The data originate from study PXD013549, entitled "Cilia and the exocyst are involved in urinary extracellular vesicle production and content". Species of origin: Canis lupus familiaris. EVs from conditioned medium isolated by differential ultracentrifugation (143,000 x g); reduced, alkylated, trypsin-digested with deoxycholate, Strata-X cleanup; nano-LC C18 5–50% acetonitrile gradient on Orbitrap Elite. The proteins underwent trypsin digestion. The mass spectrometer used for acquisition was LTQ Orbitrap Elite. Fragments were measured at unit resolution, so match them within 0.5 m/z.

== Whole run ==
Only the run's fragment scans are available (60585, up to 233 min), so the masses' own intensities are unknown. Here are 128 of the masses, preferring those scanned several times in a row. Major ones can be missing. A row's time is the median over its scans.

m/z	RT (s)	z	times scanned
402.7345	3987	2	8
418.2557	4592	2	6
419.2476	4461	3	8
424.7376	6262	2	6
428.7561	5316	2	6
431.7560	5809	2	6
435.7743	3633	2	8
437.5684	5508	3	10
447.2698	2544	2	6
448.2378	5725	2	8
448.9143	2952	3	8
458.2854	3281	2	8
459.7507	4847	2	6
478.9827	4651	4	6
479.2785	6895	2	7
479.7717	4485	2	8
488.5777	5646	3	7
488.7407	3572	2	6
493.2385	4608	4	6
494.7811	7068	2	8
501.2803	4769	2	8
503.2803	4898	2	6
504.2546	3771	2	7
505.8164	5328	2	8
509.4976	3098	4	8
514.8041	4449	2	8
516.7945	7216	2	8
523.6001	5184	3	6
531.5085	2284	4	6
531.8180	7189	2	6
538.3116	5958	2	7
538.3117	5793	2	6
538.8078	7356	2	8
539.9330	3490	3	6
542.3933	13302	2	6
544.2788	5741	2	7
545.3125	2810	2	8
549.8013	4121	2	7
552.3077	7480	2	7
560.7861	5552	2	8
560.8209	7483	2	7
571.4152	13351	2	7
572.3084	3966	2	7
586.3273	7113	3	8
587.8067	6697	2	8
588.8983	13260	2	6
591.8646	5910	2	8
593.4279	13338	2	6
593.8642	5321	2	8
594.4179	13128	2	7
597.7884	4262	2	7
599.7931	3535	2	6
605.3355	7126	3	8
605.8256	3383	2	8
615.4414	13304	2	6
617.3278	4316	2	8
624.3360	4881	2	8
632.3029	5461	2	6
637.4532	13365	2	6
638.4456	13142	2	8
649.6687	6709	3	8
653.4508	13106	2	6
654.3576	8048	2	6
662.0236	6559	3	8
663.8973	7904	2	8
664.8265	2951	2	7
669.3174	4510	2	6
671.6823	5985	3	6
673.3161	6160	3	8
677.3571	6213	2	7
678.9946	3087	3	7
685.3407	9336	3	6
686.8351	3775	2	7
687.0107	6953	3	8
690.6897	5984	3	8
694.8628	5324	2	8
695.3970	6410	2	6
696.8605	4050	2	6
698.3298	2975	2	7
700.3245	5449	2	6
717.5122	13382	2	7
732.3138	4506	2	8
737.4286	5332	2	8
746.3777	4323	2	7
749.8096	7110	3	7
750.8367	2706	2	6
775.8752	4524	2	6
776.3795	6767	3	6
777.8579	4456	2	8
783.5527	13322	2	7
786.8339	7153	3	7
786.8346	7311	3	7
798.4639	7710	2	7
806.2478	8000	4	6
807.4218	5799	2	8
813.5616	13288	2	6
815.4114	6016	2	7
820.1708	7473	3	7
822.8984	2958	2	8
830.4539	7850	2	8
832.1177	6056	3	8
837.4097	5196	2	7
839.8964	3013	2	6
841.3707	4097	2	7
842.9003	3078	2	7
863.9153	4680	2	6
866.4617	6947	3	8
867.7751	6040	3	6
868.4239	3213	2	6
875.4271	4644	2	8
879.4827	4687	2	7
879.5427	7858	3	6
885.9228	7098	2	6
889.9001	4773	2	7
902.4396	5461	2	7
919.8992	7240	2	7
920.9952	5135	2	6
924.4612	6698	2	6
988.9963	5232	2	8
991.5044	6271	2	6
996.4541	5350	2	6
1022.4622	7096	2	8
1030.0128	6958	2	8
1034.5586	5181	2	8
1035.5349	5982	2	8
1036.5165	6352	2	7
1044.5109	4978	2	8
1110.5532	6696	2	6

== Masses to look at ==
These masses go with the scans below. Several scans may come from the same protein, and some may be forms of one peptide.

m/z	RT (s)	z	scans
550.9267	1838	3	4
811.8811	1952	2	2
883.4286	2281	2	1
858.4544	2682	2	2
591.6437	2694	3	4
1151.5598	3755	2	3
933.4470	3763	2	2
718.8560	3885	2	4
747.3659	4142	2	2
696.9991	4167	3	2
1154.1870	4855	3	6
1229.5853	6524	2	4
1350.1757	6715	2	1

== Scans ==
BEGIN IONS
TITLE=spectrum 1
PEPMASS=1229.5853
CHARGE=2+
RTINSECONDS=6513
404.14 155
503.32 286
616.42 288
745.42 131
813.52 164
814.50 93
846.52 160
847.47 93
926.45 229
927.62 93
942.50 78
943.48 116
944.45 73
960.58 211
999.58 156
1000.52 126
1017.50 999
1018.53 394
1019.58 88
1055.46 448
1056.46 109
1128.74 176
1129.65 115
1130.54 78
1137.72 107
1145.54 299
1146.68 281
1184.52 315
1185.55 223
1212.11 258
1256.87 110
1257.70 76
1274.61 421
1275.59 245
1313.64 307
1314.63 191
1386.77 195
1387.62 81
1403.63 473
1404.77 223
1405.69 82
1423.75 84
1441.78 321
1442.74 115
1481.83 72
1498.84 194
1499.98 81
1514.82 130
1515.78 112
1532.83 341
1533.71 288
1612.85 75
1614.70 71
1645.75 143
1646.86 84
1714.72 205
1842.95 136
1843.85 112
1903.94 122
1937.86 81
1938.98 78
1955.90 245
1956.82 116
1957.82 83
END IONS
Peak identities: y3 (404.14), y4 (503.32), y5 (616.42), y6 (745.42), y7 (846.52), y8 (960.58), y9 (1017.50), y10 (1145.54), y11 (1274.61), y12 (1403.63), y13 (1532.83), y14 (1645.75), y16 (1903.94), y19^2+ (1137.72), b7 (813.52), b8 (926.45), b9 (1055.46), b10 (1184.52), b11 (1313.64), b12 (1441.78), b13 (1498.84), b14 (1612.85), b16 (1842.95), b17 (1955.90), y8-H2O (942.50), y9-H2O (999.58), b12-H2O (1423.75), b13-NH3 (1481.83), b17-H2O (1937.86), y8-NH3 or y16-H2O^2+ (943.48), b7 M+1 (814.50), y7 M+1 (847.47), b8 M+1 (927.62), y9 M+1 (1018.53), b9 M+1 (1056.46), b10 M+1 (1185.55), y11 M+1 (1275.59), b11 M+1 (1314.63), y12 M+1 (1404.77), b12 M+1 (1442.74), b13 M+1 (1499.98), y13 M+1 (1533.71), y14 M+1 (1646.86), b16 M+1 (1843.85), b17 M+1 (1956.82)
Sequences that fit:
1. IAQLEEELEEEQGNTELVNDR	almost certain
Source protein: Myosin-9 (MYH9, Q258K2)

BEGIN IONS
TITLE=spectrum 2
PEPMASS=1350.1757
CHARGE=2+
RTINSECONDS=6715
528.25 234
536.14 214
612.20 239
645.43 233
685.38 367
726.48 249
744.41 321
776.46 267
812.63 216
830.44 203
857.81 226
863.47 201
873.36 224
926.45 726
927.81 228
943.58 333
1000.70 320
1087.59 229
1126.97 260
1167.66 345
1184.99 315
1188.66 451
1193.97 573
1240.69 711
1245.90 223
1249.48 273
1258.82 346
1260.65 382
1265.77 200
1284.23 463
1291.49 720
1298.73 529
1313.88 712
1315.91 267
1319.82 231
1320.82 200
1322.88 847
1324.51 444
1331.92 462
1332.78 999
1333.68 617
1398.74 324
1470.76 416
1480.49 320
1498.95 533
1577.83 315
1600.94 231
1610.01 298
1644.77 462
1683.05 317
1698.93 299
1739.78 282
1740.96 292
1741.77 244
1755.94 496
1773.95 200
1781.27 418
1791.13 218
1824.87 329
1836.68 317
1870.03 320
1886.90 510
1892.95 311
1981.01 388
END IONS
Relative to scan 1, the neutral mass is about 241.18 Da heavier. Recurring here: scan 1's b8. Shifted by that mass: that scan's y3 to 645.43 (y5 here), y4 to 744.41 (y6 here), y5 to 857.81 (y7 here), y7 to 1087.59 (y9 here), y9 to 1258.82 (y11 here).
Peak identities: y5 (645.43), y6 (744.41), y7 (857.81), y9 (1087.59), y11 (1258.82), y14 (1644.77), y15 (1773.95), y16 (1886.90), b8 (926.45), y6-H2O (726.48), b10-NH3 (1167.66), b16-H2O (1824.87)
Sequences that fit:
1. IAQLEEELEEEQGNTELVNDRLK	almost certain
Source protein: Myosin-9 (MYH9, Q258K2)

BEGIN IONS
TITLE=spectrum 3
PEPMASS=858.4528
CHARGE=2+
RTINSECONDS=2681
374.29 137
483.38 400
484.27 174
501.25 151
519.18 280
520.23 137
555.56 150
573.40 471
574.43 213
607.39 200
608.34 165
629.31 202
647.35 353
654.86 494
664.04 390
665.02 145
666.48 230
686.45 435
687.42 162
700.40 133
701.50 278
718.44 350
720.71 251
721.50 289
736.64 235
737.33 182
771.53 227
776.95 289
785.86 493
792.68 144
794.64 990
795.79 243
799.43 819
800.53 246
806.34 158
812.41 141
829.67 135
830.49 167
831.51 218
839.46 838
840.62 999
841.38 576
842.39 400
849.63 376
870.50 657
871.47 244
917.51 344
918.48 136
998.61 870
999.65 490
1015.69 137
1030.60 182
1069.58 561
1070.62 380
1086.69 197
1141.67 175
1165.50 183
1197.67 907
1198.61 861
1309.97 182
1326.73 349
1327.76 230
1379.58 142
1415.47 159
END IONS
Peak identities: y4 (519.18), y5 (647.35), y6 (718.44), y8 (917.51), y9 (1030.60), y12^2+ (701.50), b5 (573.40), b6 (686.45), b7 (799.43), b8 (870.50), b9 (998.61), b10 (1069.58), b11 (1197.67), b12 (1326.73), b12^2+ (664.04), y4-H2O (501.25), y5-H2O (629.31), y6-H2O (700.40), precursor-H2O^2+ (849.63), b5 M+1 (574.43), b6 M+1 (687.42), b7 M+1 (800.53), b8 M+1 (871.47), y8 M+1 (918.48), b9 M+1 (999.65), b10 M+1 (1070.62), b11 M+1 (1198.61), b12 M+1 (1327.76)
Sequences that fit:
1. ASREEILAQAKENEK	almost certain
Source protein: Myosin-9 (MYH9, Q258K2)

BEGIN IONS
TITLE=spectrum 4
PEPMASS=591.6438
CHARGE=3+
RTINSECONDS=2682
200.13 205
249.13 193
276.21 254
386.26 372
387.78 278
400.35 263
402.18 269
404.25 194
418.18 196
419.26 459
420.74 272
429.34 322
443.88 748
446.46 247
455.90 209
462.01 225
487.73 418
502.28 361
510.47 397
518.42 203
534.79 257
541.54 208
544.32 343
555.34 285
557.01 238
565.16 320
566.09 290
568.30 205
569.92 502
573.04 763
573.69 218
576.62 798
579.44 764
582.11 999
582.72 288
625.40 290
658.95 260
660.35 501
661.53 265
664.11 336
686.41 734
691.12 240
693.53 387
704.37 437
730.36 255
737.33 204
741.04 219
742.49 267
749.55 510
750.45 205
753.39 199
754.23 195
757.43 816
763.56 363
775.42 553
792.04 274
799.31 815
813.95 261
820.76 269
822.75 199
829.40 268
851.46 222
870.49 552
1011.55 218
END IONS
Peak identities: y2 (276.21), y5 (704.37), y6 (775.42), y8^2+ (487.73), y9^2+ (544.32), y12^2+ (730.36), y14^2+ (851.46), y14^3+ (568.30), b6 (686.41), b7 (799.31), b7^2+ (400.35), b8 (870.49), b11^3+ (419.26), b13^2+ (749.55), b14^2+ (813.95), b5-H2O (555.34)
Sequences that fit:
1. ASREEILAQAK(+57.02)ENEK	about even
2. ASREEILAQAKE(+57.02)NEK	less likely
3. ASREEILAQAKENE(+57.02)K	less likely
The peaks do not settle the modification site.
Source protein: Myosin-9 (MYH9, Q258K2), if the peptide is right

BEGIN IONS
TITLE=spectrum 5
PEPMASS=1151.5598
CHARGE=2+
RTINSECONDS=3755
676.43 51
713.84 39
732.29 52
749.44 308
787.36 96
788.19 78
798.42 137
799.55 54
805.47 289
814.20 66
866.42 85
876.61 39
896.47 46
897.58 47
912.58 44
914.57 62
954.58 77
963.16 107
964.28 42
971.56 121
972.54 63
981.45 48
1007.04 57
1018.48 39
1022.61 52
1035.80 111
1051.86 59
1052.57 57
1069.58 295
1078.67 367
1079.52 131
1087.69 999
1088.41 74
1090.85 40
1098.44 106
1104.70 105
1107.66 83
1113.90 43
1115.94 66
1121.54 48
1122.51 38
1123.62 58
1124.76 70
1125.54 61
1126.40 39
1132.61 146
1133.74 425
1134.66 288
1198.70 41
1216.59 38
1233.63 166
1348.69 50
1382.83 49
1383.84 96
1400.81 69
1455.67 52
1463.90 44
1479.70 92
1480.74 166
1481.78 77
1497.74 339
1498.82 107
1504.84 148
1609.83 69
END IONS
Peak identities: y7 (676.43), y8 (805.47), y11 (1104.70), y12 (1233.63), y13 (1348.69), y14 (1504.84), b6 (798.42), b7 (954.58), b8 (1069.58), b9 (1198.70), b11 (1382.83), b12 (1497.74), b12^2+ (749.44), b16^2+ (963.16), b19^2+ (1078.67), y8-H2O (787.36), y12-NH3 (1216.59), b8-NH3 (1052.57), b12-H2O (1479.70), b12-NH3 (1480.74), b13-NH3 (1609.83), b6 M+1 (799.55), b12-NH3 M+1 (1481.78), b12 M+1 (1498.82)
Sequences that fit:
1. (+57.02)-RQAQQERDELADEIANSSGK	more likely than not
Source protein: Myosin-9 (MYH9, Q258K2), if the peptide is right

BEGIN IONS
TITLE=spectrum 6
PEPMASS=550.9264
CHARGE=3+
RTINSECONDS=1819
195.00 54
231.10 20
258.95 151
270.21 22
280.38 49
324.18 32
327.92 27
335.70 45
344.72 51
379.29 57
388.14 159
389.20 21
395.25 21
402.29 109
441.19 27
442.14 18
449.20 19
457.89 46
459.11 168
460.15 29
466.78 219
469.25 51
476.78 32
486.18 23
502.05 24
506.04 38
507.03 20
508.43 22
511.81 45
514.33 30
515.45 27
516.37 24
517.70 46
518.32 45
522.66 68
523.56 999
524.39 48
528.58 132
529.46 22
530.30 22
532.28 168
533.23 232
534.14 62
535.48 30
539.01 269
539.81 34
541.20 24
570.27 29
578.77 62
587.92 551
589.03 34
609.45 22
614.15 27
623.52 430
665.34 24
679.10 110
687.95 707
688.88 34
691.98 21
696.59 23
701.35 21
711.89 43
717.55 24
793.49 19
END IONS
Peak identities: y6^2+ (402.29), y7^2+ (466.78), y8^2+ (523.56), y9^2+ (587.92), y10^2+ (623.52), y11^2+ (687.95), y11-H2O^2+ (679.10), b2-H2O (258.95), b3-H2O (388.14), b4-H2O or y11^3+ (459.11), b3-H2O M+1 (389.20)
Sequences that fit:
1. EM(+15.99)EAELEDEKKQR	almost certain
Source protein: Myosin-9 (MYH9, Q258K2)

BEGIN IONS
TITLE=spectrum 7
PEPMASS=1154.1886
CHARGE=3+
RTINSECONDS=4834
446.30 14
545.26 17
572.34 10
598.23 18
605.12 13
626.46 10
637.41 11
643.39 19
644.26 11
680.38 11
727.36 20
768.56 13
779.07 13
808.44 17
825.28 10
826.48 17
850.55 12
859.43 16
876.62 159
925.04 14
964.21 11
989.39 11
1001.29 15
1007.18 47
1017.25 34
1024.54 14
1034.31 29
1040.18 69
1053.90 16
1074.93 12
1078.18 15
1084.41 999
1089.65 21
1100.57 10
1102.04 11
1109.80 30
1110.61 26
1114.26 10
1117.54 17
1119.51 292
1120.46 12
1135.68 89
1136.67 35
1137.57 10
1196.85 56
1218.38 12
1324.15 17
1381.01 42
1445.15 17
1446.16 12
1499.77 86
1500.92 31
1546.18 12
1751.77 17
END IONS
Peak identities: none
Sequences that fit: no reliable match

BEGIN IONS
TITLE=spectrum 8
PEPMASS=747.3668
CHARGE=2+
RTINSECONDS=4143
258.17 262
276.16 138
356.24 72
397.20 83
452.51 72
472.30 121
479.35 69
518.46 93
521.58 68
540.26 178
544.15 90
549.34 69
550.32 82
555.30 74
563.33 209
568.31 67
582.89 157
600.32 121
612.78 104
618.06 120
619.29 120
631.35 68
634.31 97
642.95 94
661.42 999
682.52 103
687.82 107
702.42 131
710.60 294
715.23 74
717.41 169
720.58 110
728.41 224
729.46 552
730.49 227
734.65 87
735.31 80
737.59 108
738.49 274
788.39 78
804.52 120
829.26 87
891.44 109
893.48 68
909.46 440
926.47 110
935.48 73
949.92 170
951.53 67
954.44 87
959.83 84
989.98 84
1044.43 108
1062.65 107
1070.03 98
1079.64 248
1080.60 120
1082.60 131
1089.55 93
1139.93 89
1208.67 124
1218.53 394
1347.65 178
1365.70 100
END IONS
Peak identities: y2 (276.16), y4 (568.31), y7 (909.46), y9 (1079.64), y9^2+ (540.26), y10 (1208.67), y11^2+ (661.42), b4 (472.30), b8 (926.47), b9 (1089.55), b10 (1218.53), b11 (1347.65), y4-H2O (550.32), y7-H2O (891.44), y9-NH3 (1062.65), b3-H2O (397.20), a2 or y2-H2O (258.17), precursor-H2O^2+ (738.49), y9 M+1 (1080.60)
Sequences that fit:
1. (+57.02)-DLEGLGQRYEEK	highly likely
Source protein: Myosin-9 (MYH9, Q258K2)

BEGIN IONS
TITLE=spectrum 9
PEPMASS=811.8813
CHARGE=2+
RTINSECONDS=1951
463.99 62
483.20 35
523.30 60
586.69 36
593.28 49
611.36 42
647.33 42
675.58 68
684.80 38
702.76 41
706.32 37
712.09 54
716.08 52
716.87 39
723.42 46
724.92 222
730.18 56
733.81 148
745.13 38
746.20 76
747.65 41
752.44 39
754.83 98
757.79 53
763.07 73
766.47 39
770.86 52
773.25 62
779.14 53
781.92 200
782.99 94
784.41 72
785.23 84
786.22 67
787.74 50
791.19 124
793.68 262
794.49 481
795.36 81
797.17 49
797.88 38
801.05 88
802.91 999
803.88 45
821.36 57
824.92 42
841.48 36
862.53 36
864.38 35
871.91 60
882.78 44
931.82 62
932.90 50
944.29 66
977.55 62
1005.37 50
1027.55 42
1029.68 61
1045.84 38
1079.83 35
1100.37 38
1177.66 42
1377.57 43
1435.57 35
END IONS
Peak identities: b5 (706.32), b6 (821.36), b7 (977.55), b9 (1177.66), b11 (1377.57), b12^2+ (724.92), y7-H2O (784.41), y7-NH3 (785.23), precursor-H2O^2+ (802.91)
Sequences that fit:
1. (+57.02)-YAEERDRAEAEAR	less likely
2. YAEE(+57.02)RDRAEAEAR	less likely
3. YAE(+57.02)ERDRAEAEAR	less likely
The peaks do not settle the modification site.
Source protein: Myosin-9 (MYH9, Q258K2), if the peptide is right

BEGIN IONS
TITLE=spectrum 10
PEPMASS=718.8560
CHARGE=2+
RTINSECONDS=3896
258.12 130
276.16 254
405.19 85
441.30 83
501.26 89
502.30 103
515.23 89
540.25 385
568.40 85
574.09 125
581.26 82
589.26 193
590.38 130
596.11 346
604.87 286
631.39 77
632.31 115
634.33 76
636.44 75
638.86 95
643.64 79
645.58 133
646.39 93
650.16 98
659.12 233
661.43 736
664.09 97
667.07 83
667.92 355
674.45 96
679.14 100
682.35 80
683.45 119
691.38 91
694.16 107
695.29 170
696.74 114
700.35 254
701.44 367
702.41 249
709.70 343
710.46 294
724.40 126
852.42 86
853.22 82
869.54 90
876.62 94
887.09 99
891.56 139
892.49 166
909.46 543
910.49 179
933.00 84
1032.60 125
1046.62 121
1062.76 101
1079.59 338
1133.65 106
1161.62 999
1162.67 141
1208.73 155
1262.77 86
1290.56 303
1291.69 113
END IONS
Against scan 8, this peptide measures about 57.02 Da lighter. The peaks in common include scan 8's y2, y4, y7, y9, y9^2+, y10 and y11^2+. Moved by the same mass: that scan's b8 to 869.54, b9 to 1032.60, b10 to 1161.62, b11 to 1290.56.
Peak identities: y2 (276.16), y3 (405.19), y4 (568.40), y5 (724.40), y6 (852.42), y7 (909.46), y9 (1079.59), y9^2+ (540.25), y10 (1208.73), y10^2+ (604.87), y11^2+ (661.43), b8 (869.54), b9 (1032.60), b10 (1161.62), b11 (1290.56), y2-H2O (258.12), b7-H2O (695.29), precursor-H2O^2+ (709.70), y7 M+1 (910.49), b10 M+1 (1162.67), b11 M+1 (1291.69)
Sequences that fit:
1. DLEGLGQRYEEK	almost certain
Source protein: Myosin-9 (MYH9, Q258K2)

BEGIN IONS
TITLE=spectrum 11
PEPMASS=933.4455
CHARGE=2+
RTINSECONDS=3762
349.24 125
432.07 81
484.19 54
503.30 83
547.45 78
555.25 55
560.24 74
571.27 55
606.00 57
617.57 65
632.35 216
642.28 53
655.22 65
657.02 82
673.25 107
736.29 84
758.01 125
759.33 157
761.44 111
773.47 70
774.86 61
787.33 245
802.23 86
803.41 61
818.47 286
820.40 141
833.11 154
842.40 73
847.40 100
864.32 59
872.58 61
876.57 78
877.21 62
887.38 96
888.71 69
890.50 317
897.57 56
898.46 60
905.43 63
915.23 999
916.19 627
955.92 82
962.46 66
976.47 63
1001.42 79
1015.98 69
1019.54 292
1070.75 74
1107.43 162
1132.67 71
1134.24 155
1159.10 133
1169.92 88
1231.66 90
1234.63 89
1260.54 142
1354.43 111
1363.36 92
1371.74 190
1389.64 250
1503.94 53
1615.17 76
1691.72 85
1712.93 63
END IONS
Peak identities: y4 (503.30), y5 (632.35), y6 (761.44), y7 (890.50), y8 (1019.54), y9 (1132.67), y10 (1260.54), y11 (1389.64), y12^2+ (759.33), y13^2+ (833.11), y14^2+ (876.57), b3 (349.24), b7 (847.40), b8 (976.47), b10 (1234.63), b14 (1691.72), y7-H2O (872.58), y8-H2O (1001.42), y11-H2O (1371.74)
Sequences that fit:
1. NSFKEQLEEEEEAKR	almost certain
Source protein: Myosin-9 (MYH9, Q258K2)

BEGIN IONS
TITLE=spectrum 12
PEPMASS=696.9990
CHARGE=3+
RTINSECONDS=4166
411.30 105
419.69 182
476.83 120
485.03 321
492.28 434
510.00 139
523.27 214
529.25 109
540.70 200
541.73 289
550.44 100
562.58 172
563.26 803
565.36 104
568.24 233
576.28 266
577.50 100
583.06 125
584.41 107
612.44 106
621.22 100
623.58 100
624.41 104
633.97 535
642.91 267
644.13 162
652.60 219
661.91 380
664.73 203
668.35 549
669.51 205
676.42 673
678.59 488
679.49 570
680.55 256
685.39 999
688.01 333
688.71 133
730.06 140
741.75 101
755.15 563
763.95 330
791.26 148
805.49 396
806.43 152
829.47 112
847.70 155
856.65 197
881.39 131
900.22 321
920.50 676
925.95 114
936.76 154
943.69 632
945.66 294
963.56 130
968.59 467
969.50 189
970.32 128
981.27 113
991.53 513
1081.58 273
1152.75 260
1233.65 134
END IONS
Peak identities: y5 (492.28), y6 (563.26), y7 (676.42), y8 (805.49), y9 (920.50), y10 (991.53), y12 (1233.65), y16^2+ (881.39), y17^2+ (945.66), y18^2+ (981.27), b11^2+ (642.91), b13^2+ (763.95), b15^2+ (856.65), b16^2+ (900.22), b17^2+ (943.69), b5-NH3 (568.24), b10-H2O^2+ (576.28), b11-H2O^2+ (633.97), y8 M+1 (806.43)
Sequences that fit:
1. QAQQERDELADEIANSSGK	almost certain
Source protein: Myosin-9 (MYH9, Q258K2)

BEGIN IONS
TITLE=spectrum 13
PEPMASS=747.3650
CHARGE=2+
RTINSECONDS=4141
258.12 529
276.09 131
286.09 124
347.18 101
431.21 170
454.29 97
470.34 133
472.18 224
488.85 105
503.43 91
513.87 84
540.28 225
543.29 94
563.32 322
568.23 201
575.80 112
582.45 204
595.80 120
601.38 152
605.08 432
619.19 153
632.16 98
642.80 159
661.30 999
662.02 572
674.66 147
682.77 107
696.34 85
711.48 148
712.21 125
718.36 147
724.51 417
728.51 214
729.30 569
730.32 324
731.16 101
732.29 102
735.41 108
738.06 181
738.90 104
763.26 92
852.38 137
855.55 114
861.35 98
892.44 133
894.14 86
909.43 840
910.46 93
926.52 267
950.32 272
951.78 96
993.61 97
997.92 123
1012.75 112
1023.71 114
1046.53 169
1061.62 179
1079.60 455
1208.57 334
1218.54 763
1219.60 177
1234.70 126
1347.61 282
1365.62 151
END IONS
Same precursor as scan 8 and at about the same time. The peaks in common include scan 8's b11, y2, y4, y7, y9, y9^2+, y10 and y11^2+.
Peak identities: y2 (276.09), y4 (568.23), y5 (724.51), y6 (852.38), y7 (909.43), y9 (1079.60), y9^2+ (540.28), y10 (1208.57), y10^2+ (605.08), y11^2+ (661.30), b2 (286.09), b4 (472.18), b8 (926.52), b10 (1218.54), b11 (1347.61), y7-NH3 (892.44), a2 (258.12), y7 M+1 (910.46), b10 M+1 (1219.60)
Sequences that fit:
1. (+57.02)-DLEGLGQRYEEK	highly likely
2. D(+57.02)LEGLGQRYEEK	less likely
The peaks do not settle the modification site.
Source protein: Myosin-9 (MYH9, Q258K2)

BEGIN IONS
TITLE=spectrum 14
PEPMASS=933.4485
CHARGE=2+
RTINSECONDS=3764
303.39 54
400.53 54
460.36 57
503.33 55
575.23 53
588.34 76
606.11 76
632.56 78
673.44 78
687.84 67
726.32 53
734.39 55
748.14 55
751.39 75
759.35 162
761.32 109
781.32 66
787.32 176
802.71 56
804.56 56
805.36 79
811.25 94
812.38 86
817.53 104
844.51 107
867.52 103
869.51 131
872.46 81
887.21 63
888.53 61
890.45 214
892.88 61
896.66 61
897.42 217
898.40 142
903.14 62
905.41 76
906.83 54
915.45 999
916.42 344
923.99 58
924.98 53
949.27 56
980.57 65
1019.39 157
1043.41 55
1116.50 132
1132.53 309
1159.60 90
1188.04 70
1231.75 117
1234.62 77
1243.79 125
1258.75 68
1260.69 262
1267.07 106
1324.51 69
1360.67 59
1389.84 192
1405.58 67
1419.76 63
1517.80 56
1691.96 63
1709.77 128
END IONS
Same precursor as scan 11 and at about the same time. Recurring here: that scan's y5, y6, y7, y8, y9, y10, y11 and y12^2+.
Peak identities: y2 (303.39), y4 (503.33), y5 (632.56), y6 (761.32), y7 (890.45), y8 (1019.39), y9 (1132.53), y10 (1260.69), y11 (1389.84), y12 (1517.80), y12^2+ (759.35), b5 (606.11), b6 (734.39), b10 (1234.62), b14 (1691.96), y7-H2O (872.46), y14-H2O^2+ (867.52), b4-NH3 (460.36), b5-H2O (588.34)
Sequences that fit:
1. NSFKEQLEEEEEAKR	almost certain
Source protein: Myosin-9 (MYH9, Q258K2)

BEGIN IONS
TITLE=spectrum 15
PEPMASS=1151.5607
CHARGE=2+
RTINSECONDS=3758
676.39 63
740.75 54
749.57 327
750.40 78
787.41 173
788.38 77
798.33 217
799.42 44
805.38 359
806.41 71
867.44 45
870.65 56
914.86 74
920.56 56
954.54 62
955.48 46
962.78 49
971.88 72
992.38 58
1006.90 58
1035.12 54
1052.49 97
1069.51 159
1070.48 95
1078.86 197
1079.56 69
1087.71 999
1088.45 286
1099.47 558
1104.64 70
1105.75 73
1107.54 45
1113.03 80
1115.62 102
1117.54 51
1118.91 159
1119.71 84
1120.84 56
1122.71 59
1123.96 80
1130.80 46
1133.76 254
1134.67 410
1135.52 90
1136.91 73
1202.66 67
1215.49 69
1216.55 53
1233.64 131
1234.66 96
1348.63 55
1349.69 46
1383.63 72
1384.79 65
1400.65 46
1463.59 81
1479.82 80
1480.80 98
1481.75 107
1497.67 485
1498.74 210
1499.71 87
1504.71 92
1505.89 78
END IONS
Against scan 12, this peptide measures about 213.13 Da heavier. The peaks in common include scan 12's y7, y8, y9 and y12. Shifted by that mass, divided by the ion's charge: that scan's b11^2+ to 749.57 (b12^2+ here).
Peak identities: y7 (676.39), y8 (805.38), y9 (920.56), y11 (1104.64), y12 (1233.64), y13 (1348.63), y14 (1504.71), b6 (798.33), b7 (954.54), b8 (1069.51), b12 (1497.67), b12^2+ (749.57), y8-H2O (787.41), y12-H2O (1215.49), b8-NH3 (1052.49), b6 M+1 (799.42), y8 M+1 (806.41), b7 M+1 (955.48), b8 M+1 (1070.48), y12 M+1 (1234.66), y13 M+1 (1349.69), b12 M+1 (1498.74), y14 M+1 (1505.89)
Sequences that fit:
1. (+57.02)-RQAQQERDELADEIANSSGK	more likely than not
Source protein: Myosin-9 (MYH9, Q258K2), if the peptide is right

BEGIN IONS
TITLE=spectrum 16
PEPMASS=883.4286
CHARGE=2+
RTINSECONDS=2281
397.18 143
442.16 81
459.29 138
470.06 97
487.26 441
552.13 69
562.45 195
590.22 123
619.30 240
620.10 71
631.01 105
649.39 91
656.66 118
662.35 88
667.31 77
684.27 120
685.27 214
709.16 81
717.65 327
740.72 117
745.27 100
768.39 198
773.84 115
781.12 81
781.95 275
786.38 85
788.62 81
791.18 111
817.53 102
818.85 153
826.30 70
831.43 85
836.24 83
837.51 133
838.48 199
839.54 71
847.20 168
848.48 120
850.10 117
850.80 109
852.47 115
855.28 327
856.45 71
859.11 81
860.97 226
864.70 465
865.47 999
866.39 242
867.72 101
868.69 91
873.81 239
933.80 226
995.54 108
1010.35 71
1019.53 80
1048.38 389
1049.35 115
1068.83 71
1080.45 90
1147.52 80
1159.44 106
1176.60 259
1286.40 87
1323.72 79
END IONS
Peak identities: y5 (619.30), y9 (1048.38), y10 (1176.60), y11 (1323.72), y11^2+ (662.35), y14^2+ (826.30), b5 (590.22), b10 (1147.52), b11^2+ (667.31), y9 M+1 (1049.35)
Sequences that fit:
1. NAEQFKDQADK(+57.02)ASTR	more likely than not
Source protein: Myosin-9 (MYH9, Q258K2), if the peptide is right

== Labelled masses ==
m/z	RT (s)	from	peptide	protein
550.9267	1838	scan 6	EM(+15.99)EAELEDEKKQR	MYH9
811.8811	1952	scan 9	(+57.02)-YAEERDRAEAEAR (only a guess)	MYH9, if the peptide is right
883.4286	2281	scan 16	NAEQFKDQADK(+57.02)ASTR (uncertain)	MYH9, if the peptide is right
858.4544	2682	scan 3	ASREEILAQAKENEK	MYH9
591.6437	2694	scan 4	ASREEILAQAK(+57.02)ENEK (only a guess)	MYH9, if the peptide is right
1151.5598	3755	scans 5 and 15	(+57.02)-RQAQQERDELADEIANSSGK (uncertain)	MYH9, if the peptide is right
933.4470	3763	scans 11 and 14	NSFKEQLEEEEEAKR	MYH9
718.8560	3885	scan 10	DLEGLGQRYEEK	MYH9
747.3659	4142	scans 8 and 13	(+57.02)-DLEGLGQRYEEK	MYH9
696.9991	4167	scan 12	QAQQERDELADEIANSSGK	MYH9
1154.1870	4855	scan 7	unknown	-
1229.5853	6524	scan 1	IAQLEEELEEEQGNTELVNDR	MYH9
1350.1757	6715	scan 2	IAQLEEELEEEQGNTELVNDRLK	MYH9

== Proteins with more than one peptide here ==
- Scans 1, 2, 3, 6, 8, 10, 11, 12, 13 and 14: 7 peptides of Myosin-9 (MYH9, Q258K2). These scans cover residues 1339-1353, 1393-1404, 1593-1605, 1659-1673, 1698-1716 and 1731-1753 of its 1960 residues. Scans 4, 5, 9, 15 and 16 may belong here too.